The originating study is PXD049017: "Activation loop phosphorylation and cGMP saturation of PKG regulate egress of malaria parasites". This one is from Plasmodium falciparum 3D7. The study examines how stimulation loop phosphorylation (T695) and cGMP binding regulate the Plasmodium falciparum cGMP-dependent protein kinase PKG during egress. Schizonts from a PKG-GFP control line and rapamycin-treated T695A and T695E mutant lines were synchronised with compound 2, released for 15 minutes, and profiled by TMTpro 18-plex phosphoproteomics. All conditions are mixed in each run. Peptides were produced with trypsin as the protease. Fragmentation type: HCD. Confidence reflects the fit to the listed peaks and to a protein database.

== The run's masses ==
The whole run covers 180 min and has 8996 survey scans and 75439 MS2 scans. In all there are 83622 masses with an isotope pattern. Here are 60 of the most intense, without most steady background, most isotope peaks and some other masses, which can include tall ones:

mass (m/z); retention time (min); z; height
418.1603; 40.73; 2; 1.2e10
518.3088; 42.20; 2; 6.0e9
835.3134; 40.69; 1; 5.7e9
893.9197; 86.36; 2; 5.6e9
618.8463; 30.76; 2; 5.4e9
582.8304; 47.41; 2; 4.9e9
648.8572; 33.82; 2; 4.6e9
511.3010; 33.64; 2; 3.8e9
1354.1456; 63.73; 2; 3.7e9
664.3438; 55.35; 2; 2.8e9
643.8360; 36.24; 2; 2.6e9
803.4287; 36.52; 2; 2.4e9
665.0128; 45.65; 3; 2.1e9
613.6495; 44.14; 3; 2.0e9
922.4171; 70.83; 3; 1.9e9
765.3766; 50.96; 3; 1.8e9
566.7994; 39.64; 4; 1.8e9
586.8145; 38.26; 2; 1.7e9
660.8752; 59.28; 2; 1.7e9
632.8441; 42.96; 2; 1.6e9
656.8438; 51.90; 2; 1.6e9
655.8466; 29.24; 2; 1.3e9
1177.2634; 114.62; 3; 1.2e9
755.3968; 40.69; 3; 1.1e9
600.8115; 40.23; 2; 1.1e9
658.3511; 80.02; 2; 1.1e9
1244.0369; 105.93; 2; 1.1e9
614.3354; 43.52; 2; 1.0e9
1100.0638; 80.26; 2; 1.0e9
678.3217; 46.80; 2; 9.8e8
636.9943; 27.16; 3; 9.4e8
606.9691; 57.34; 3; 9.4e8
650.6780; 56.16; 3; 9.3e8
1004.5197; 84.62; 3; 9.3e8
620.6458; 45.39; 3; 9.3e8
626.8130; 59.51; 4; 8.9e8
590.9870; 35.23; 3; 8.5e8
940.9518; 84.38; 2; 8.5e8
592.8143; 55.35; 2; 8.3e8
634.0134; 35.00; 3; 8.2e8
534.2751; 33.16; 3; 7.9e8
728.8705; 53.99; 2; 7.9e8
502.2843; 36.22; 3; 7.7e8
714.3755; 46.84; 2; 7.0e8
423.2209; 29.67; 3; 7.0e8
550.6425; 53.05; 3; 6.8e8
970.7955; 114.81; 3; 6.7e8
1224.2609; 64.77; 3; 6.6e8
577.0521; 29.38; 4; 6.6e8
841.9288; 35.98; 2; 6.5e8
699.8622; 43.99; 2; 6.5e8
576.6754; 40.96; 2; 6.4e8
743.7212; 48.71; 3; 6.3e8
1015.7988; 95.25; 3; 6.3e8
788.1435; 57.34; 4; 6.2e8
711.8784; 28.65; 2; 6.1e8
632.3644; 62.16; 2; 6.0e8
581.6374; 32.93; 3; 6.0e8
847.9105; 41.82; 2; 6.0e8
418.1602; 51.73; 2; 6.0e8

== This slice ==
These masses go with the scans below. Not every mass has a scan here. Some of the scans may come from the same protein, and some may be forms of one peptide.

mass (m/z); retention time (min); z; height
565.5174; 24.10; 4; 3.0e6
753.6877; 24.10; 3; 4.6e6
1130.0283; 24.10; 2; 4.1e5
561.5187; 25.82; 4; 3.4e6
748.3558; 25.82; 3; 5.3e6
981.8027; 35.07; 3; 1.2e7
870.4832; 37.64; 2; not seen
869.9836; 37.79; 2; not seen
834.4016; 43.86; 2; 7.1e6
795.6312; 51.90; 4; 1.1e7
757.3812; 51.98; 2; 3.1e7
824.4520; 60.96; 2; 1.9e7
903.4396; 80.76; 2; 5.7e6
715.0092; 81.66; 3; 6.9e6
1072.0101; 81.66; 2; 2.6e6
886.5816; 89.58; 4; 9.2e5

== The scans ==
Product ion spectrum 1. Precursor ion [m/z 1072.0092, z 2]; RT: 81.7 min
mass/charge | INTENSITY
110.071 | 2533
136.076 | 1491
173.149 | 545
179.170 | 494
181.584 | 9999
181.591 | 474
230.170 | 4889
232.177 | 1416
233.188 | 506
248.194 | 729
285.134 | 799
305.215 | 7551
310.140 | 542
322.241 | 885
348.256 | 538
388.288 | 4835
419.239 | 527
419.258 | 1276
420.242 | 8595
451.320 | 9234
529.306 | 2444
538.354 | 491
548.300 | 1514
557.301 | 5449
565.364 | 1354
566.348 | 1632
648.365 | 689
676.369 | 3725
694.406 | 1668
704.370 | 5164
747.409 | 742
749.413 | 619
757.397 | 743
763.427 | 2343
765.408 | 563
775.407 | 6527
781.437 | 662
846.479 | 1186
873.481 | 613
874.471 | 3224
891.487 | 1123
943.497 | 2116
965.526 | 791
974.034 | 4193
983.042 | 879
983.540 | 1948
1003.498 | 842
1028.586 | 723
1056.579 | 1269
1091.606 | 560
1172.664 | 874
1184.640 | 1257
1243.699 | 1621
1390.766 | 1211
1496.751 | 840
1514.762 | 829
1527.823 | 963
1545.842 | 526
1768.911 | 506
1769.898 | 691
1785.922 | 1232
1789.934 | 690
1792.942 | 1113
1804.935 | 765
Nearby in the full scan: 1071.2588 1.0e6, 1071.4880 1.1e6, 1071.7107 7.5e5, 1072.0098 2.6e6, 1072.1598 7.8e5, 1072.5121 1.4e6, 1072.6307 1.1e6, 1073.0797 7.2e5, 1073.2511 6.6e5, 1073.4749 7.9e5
Sequence: [TMTpro]-DHFAVS[Phospho]LQS[Phospho]QDK[TMTpro]
ID confidence: confident
Not ruled out: none in contention
Peak annotations: imm(H) (110.071), int HF (285.134), whole tag (305.215), b1 (420.242), y1 (451.320), a2 (529.306), b2 (557.301), y2 (566.348), a3 (676.369), y3 (694.406), b3 (704.370), a4 (747.409), b4-H2O (757.397), y4-H3PO4 (763.427), b4 (775.407), a5 (846.479), b5 (874.471), y5-H3PO4 (891.487), b6-H3PO4 (943.497), b7-H3PO4 (1056.579), b8-H3PO4 (1184.640)

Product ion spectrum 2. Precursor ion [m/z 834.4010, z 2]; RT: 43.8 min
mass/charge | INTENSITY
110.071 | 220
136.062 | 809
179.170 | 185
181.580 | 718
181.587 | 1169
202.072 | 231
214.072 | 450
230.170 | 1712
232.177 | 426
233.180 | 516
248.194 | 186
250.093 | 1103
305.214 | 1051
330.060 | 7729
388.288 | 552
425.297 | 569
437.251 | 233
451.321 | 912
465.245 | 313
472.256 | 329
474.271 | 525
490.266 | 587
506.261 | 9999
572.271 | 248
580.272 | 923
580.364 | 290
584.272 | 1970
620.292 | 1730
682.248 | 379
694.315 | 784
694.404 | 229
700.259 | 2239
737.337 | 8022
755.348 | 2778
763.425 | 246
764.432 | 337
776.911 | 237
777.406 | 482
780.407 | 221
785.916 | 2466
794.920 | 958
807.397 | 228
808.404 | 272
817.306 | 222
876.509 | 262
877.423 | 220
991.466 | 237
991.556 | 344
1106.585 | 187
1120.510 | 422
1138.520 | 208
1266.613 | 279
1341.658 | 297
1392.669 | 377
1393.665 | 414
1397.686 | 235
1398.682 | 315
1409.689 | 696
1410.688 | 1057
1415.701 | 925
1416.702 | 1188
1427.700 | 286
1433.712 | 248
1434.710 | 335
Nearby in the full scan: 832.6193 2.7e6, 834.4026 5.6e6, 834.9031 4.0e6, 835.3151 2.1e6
Sequence: [TMTpro]-C[Carbamidomethyl]DNIS[Phospho]NEK[TMTpro]
ID confidence: probable
Not ruled out: none in contention
Peak annotations: whole tag (305.214), a1 (437.251), y1 (451.321), b1 (465.245), b2 (580.272), y2 (580.364), b3 (694.315), y3 (694.404), y4-H3PO4 (763.425), b4 (807.397), y5-H3PO4 (876.509)

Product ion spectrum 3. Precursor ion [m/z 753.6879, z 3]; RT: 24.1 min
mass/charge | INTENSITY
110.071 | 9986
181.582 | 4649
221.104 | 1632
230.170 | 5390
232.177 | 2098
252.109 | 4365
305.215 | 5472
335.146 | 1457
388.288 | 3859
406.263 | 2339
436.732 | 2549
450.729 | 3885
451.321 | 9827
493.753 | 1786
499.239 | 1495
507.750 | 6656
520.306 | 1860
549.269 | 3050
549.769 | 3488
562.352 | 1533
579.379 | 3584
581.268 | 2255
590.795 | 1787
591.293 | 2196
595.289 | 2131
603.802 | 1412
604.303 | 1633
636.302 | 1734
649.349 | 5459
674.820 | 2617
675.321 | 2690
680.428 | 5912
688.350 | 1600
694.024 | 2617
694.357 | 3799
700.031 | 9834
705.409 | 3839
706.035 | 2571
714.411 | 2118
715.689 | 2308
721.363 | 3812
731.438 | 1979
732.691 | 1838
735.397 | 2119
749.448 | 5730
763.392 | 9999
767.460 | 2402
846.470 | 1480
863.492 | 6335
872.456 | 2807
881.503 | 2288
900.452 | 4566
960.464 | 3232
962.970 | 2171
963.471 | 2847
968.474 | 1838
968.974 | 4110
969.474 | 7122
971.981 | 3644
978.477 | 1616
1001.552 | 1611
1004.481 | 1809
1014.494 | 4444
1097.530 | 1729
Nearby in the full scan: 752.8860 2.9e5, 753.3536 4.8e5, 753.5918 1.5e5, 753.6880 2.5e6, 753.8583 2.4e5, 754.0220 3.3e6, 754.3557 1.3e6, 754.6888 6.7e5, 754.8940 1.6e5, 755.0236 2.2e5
Sequence: [TMTpro]-TNENHNM[Oxidation]HNS[Phospho]TQK[TMTpro]
ID confidence: probable
Not ruled out: none in contention
Peak annotations: imm(H) (110.071), int NH (252.109), whole tag (305.215), b1 (406.263), b5++ (450.729), y1 (451.321), b6-NH3++ (499.239), b6++ (507.750), b2 (520.306), y6++ (549.769), y2-NH3 (562.352), y2 (579.379), b7++ (581.268), b3 (649.349), y3 (680.428), a4 (735.397), y4-H3PO4 (749.448), b4 (763.392), y5-H3PO4 (863.492), a5 (872.456), b5 (900.452), b6 (1014.494), b7-CH4SO (1097.530)

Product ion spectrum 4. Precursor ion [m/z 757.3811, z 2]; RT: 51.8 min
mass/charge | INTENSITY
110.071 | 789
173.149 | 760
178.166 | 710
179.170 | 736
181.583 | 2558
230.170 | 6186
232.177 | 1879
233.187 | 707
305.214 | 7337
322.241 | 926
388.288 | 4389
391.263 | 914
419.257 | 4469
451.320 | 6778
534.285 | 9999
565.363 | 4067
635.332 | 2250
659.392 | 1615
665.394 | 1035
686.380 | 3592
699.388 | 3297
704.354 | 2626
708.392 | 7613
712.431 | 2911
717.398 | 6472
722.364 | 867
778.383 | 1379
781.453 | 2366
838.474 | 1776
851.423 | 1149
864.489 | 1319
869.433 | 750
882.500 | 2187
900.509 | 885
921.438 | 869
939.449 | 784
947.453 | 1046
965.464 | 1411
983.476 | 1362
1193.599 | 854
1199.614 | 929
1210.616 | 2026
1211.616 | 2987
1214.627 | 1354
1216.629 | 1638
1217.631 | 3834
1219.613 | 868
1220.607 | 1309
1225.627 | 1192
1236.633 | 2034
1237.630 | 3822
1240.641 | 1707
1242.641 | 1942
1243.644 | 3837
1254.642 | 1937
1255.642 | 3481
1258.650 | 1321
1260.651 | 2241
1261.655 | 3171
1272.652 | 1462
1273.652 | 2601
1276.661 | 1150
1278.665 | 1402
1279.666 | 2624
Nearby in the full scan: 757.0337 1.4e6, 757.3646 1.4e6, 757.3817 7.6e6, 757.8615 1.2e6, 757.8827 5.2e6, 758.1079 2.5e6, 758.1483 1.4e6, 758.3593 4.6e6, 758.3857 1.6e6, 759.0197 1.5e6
Sequence: [TMTpro]-NDTS[Phospho]FNK[TMTpro]
ID confidence: confident
Not ruled out: none in contention
Peak annotations: whole tag (305.214), a1 (391.263), b1 (419.257), y1 (451.320), b2 (534.285), y2 (565.363), b3 (635.332), b4-H3PO4 (704.354), precursor-H3PO4++ (708.392), y3 (712.431), y4-H3PO4 (781.453), b5-H3PO4 (851.423), y5-H3PO4 (882.500), b6-H3PO4 (965.464)

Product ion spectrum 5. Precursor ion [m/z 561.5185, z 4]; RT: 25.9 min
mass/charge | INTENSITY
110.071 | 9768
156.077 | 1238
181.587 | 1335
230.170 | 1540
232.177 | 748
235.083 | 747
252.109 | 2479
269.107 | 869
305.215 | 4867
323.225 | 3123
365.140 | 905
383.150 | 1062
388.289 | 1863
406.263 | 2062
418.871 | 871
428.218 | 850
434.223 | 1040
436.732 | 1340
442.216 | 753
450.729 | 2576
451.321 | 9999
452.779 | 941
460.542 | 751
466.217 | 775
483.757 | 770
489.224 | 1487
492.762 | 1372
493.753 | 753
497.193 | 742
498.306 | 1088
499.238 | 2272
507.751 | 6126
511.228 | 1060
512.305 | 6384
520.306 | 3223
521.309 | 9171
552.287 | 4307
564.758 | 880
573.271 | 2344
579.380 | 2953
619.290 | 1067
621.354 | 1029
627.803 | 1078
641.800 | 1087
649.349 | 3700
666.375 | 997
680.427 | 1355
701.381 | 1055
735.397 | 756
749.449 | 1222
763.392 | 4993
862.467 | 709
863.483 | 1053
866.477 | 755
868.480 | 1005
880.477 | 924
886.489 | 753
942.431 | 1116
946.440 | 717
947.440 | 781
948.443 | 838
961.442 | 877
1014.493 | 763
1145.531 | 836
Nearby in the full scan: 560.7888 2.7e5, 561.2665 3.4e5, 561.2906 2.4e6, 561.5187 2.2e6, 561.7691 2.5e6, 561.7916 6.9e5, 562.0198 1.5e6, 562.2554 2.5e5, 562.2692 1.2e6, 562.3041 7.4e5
Relative to scan 3, this peptide measures about 16.00 Da lighter. The peaks in common include scan 3's b3, b4, b5++, b6, b6++, y1, y2 and y3. Moved by the same mass, divided by the ion's charge: that scan's b7++ to 573.271.
Sequence: [TMTpro]-TNENHNMHNS[Phospho]TQK[TMTpro]
ID confidence: probable
Not ruled out: none in contention
Peak annotations: imm(H) (110.071), int NH (252.109), int MH (269.107), whole tag (305.215), int HNM (383.150), b1 (406.263), b5-NH3++ (442.216), b5++ (450.729), y1 (451.321), b9+++ (466.217), int NHNM (497.193), b6-NH3++ (499.238), b6++ (507.751), b2 (520.306), b7-NH3++ (564.758), b7++ (573.271), y2 (579.380), a3 (621.354), b8++ (641.800), b3 (649.349), y3 (680.427), a4 (735.397), y4-H3PO4 (749.449), b4 (763.392), b6 (1014.493), b7 (1145.531)

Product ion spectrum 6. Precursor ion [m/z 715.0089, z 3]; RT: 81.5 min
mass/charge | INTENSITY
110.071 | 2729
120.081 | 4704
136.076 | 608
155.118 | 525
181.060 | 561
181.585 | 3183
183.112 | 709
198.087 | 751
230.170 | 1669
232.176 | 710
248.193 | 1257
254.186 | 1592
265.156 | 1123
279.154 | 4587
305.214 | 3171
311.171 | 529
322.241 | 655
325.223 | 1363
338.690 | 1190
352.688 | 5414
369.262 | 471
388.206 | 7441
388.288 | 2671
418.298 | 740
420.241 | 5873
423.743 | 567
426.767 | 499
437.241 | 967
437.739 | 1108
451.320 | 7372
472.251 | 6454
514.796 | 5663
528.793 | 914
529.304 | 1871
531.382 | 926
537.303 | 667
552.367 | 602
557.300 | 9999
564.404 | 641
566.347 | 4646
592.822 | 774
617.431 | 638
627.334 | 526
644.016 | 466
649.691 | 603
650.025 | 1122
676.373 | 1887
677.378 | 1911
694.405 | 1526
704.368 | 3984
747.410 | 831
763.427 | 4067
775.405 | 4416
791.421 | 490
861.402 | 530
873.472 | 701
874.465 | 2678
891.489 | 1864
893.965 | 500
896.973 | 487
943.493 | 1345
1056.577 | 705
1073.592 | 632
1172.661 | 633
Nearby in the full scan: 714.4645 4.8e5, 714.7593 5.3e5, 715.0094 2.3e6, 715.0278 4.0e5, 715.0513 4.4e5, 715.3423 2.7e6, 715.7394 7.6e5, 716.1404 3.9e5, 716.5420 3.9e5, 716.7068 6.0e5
Same neutral mass as scan 1, at another charge and at about the same time. The peaks in common include scan 1's b1, b2, b3, b4, y1, y2 and y3.
Sequence: [TMTpro]-DHFAVS[Phospho]LQS[Phospho]QDK[TMTpro]
ID confidence: confident
Not ruled out: none in contention
Peak annotations: imm(H) (110.071), imm(F) (120.081), b2++ (279.154), whole tag (305.214), b3++ (352.688), b4++ (388.206), b1 (420.241), b5++ (437.739), y1 (451.320), b6-H3PO4++ (472.251), b7-H3PO4++ (528.793), a2 (529.304), b2 (557.300), y2 (566.347), b8-H3PO4++ (592.822), a3 (676.373), y3-NH3 (677.378), y3 (694.405), b3 (704.368), a4 (747.410), y4-H3PO4 (763.427), b4 (775.405), y4 (861.402), y5-H3PO4 (891.489), b6-H3PO4 (943.493), b7-H3PO4 (1056.577)

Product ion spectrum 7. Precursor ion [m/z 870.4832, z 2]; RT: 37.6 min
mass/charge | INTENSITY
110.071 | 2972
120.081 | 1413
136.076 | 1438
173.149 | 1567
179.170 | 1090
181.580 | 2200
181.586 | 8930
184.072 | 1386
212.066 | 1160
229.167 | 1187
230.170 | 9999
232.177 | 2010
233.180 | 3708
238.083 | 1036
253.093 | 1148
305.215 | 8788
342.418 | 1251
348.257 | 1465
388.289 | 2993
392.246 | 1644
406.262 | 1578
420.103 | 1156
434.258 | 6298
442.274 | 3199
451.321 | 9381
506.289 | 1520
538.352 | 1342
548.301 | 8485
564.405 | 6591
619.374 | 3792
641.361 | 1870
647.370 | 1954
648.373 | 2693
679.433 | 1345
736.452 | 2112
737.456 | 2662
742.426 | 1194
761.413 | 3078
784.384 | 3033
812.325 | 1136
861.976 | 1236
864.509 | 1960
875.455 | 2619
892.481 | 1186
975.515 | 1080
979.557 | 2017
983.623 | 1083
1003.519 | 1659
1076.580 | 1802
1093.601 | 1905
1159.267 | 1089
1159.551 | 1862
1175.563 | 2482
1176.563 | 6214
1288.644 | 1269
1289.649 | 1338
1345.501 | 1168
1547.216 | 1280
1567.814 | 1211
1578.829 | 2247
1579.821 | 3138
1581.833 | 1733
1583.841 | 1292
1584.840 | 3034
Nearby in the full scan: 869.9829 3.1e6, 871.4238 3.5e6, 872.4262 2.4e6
Sequence: [TMTpro]-ENVNNQGDIK[TMTpro] selected as M+1
ID confidence: confident
Not ruled out: none in contention
Peak annotations: whole tag (305.215), a1 (406.262), b1 (434.258), y1 (451.321), b2 (548.301), y2 (564.405), a3 (619.374), b3 (647.370), b3 isotope (648.373), y3 (679.433), y4 (736.452), y4 isotope (737.456), b4 (761.413), y5 (864.509), b5 (875.455), a6 (975.515), b6 (1003.519), b8 (1175.563), b8 isotope (1176.563), b9 (1288.644), b9 isotope (1289.649)

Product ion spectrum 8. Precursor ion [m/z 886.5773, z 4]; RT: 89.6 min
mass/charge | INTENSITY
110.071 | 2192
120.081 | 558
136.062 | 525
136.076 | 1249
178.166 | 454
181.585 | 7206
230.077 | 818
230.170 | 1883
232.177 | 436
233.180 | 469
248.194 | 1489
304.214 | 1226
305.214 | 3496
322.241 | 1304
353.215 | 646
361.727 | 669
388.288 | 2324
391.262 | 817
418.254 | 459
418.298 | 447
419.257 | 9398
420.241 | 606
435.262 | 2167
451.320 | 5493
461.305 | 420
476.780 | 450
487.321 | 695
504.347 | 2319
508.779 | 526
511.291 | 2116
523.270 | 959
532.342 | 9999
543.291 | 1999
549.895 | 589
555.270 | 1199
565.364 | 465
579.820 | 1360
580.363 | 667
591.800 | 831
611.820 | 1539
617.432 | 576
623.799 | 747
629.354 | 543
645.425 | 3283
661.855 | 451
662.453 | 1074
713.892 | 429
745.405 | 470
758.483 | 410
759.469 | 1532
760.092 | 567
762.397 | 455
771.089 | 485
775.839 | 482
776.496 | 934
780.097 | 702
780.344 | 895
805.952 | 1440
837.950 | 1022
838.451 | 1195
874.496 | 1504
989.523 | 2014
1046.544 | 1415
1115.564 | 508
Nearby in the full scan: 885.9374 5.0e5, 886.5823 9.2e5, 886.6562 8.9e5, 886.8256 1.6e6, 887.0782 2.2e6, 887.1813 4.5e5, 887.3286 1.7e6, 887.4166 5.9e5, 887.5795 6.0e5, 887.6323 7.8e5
Sequence: no reliable match

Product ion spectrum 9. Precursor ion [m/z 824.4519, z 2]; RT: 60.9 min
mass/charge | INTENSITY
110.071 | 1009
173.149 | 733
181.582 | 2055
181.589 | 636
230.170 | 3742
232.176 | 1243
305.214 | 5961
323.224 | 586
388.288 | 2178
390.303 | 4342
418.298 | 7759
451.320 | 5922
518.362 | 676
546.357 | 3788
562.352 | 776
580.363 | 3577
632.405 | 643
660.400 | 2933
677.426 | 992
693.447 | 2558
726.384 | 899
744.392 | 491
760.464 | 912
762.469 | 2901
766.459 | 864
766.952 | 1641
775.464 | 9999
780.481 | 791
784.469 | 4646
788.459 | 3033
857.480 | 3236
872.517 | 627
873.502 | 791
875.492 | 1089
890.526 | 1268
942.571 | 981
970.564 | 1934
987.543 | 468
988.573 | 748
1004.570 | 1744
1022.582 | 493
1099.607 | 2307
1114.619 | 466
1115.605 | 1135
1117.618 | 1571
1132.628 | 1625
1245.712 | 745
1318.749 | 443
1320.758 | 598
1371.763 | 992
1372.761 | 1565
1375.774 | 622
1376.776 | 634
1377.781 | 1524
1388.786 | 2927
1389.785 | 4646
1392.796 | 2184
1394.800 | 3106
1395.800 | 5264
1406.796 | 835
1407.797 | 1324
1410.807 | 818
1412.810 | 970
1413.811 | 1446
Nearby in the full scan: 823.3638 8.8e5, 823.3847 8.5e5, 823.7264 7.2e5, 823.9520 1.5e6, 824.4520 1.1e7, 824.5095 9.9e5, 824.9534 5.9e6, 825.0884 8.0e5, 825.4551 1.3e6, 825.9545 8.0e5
Sequence: [TMTpro]-LQNQS[Phospho]IEK[TMTpro]
ID confidence: confident
Not ruled out: none in contention
Peak annotations: whole tag (305.214), a1 (390.303), b1 (418.298), y1 (451.320), a2 (518.362), b2 (546.357), y2-H2O (562.352), y2 (580.363), a3 (632.405), b3 (660.400), y3 (693.447), a4 (760.464), y4-H3PO4 (762.469), precursor-H3PO4++ (775.464), b4 (788.459), b5-H3PO4 (857.480), y5-H3PO4 (890.526), b6-H3PO4 (970.564), y6-H3PO4 (1004.570), b7-H3PO4 (1099.607), y7-H3PO4 (1132.628)

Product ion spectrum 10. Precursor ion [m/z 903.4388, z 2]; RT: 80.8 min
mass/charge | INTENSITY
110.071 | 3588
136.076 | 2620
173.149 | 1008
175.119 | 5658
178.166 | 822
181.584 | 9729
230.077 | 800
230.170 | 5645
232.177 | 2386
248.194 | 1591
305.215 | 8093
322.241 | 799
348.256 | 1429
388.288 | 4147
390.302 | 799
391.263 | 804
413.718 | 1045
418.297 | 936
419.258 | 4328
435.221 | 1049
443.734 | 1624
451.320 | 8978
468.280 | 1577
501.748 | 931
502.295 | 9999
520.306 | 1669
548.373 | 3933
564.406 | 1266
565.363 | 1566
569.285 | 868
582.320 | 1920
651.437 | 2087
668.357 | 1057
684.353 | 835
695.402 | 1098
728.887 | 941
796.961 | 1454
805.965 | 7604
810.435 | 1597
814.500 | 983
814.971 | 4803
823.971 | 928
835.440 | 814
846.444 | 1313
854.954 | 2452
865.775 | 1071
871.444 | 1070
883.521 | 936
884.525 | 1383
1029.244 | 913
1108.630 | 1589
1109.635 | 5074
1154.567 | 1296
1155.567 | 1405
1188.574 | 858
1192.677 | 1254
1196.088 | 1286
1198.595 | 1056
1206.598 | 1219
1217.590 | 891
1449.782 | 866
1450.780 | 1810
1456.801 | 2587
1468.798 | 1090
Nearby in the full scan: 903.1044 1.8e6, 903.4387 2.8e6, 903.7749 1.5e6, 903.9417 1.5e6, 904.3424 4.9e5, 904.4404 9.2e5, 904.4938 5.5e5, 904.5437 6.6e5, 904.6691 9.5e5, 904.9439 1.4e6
Sequence: [TMTpro]-NT[Phospho]PQS[Phospho]YSIK[TMTpro]
ID confidence: probable
Not ruled out: none in contention
Peak annotations: imm(Y) (136.076), whole tag (305.215), a1 (391.263), b1 (419.258), y1 (451.320), b2-H3PO4 (502.295), y2 (564.406), y3 (651.437), y4 (814.500), y5-H3PO4 (883.521), y7-H3PO4 (1108.630)

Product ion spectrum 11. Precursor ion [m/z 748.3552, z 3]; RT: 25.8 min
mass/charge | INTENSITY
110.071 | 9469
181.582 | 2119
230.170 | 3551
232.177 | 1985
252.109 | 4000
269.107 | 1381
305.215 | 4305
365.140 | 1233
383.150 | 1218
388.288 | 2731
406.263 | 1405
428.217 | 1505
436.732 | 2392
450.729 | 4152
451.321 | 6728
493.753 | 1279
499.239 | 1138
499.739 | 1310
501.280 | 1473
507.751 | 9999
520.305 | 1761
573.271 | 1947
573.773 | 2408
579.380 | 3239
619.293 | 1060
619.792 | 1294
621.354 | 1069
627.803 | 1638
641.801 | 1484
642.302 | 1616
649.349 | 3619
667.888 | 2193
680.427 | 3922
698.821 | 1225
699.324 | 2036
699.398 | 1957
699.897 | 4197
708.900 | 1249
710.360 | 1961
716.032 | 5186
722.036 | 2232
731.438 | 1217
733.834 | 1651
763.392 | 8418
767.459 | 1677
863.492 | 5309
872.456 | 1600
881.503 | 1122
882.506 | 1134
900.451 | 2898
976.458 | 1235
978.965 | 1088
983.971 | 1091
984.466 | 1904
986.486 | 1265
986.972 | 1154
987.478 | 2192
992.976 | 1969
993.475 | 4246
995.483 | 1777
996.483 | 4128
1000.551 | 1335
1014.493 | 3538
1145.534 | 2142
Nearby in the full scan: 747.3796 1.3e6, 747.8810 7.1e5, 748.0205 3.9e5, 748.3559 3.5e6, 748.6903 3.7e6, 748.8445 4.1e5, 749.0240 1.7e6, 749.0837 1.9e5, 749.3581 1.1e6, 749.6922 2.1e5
The same neutral mass as scan 5, in a different charge state and at about the same time. Recurring here: scan 5's b6, b6++, b7, b7++, b8++, y1, y2 and y3.
Sequence: [TMTpro]-TNENHNMHNS[Phospho]TQK[TMTpro]
ID confidence: probable
Not ruled out: none in contention
Peak annotations: imm(H) (110.071), int NH (252.109), int MH (269.107), whole tag (305.215), int HNM (383.150), b1 (406.263), b5++ (450.729), y1 (451.321), b6-NH3++ (499.239), b6-NH3++ isotope (499.739), b6++ (507.751), b2 (520.305), b7++ (573.271), b7++ isotope (573.773), y2 (579.380), a3 (621.354), b8++ (641.801), b8++ isotope (642.302), b3 (649.349), y3 (680.427), b9++ (698.821), b9++ isotope (699.324), b4 (763.392), y5-H3PO4 (863.492), a5 (872.456), b5 (900.451), b6-H2O (996.483), y6-H3PO4 (1000.551), b6 (1014.493), b7 (1145.534)

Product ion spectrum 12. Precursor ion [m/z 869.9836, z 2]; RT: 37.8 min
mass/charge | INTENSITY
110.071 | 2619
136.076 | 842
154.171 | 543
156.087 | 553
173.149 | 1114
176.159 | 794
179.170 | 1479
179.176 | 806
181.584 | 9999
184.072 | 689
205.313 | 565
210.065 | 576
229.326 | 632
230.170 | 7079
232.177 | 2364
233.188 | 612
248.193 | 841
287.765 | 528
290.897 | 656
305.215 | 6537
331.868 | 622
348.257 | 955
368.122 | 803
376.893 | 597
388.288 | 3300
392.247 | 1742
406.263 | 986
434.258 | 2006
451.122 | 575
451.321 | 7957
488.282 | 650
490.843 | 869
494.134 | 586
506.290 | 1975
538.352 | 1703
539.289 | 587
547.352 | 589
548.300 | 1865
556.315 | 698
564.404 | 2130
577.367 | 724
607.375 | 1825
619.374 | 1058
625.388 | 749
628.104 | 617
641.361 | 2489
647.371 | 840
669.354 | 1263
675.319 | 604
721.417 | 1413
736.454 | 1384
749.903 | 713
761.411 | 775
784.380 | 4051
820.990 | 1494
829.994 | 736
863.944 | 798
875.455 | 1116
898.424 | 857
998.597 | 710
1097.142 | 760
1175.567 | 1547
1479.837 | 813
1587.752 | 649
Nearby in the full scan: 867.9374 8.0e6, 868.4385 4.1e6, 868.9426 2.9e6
Sequence: [TMTpro]-ENVNNQGDIK[TMTpro]
ID confidence: confident
Not ruled out: none in contention
Peak annotations: whole tag (305.215), a1 (406.263), b1 (434.258), y1 (451.321), b2 (548.300), y2 (564.404), a3 (619.374), b3 (647.371), y4 (736.454), b4 (761.411), b5 (875.455), b8 (1175.567)

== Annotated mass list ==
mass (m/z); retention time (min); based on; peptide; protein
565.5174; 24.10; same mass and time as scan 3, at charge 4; [TMTpro]-TNENHNM[Oxidation]HNS[Phospho]TQK[TMTpro]; Exonuclease 1 (Q8IBK1)
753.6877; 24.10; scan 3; [TMTpro]-TNENHNM[Oxidation]HNS[Phospho]TQK[TMTpro]; Exonuclease 1 (Q8IBK1)
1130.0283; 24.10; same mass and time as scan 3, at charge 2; [TMTpro]-TNENHNM[Oxidation]HNS[Phospho]TQK[TMTpro]; Exonuclease 1 (Q8IBK1)
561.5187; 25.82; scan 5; [TMTpro]-TNENHNMHNS[Phospho]TQK[TMTpro]; Exonuclease 1 (Q8IBK1)
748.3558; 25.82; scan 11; [TMTpro]-TNENHNMHNS[Phospho]TQK[TMTpro]; Exonuclease 1 (Q8IBK1)
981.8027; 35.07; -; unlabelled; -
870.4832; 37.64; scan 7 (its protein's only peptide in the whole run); [TMTpro]-ENVNNQGDIK[TMTpro] selected as M+1; Uncharacterized protein (Q8IEG2) (rests on one peptide)
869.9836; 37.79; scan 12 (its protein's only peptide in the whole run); [TMTpro]-ENVNNQGDIK[TMTpro]; Uncharacterized protein (Q8IEG2) (rests on one peptide)
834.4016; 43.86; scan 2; [TMTpro]-C[Carbamidomethyl]DNIS[Phospho]NEK[TMTpro]; Exonuclease 1 (Q8IBK1)
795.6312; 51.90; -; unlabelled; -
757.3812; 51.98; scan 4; [TMTpro]-NDTS[Phospho]FNK[TMTpro]; Exonuclease 1 (Q8IBK1)
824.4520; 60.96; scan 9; [TMTpro]-LQNQS[Phospho]IEK[TMTpro]; Exonuclease 1 (Q8IBK1)
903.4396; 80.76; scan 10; [TMTpro]-NT[Phospho]PQS[Phospho]YSIK[TMTpro]; Exonuclease 1 (Q8IBK1)
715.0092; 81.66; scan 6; [TMTpro]-DHFAVS[Phospho]LQS[Phospho]QDK[TMTpro]; Exonuclease 1 (Q8IBK1)
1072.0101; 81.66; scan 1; [TMTpro]-DHFAVS[Phospho]LQS[Phospho]QDK[TMTpro]; Exonuclease 1 (Q8IBK1)
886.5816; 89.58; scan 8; unlabelled; -

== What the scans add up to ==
- Scans 1, 2, 3, 4, 5, 6, 9, 10 and 11: 6 peptides of Exonuclease 1 (PF3D7_0725000, Q8IBK1). These scans cover residues 886-893, 995-1001, 1073-1085, 1151-1171 and 1289-1296 of its 1347 residues.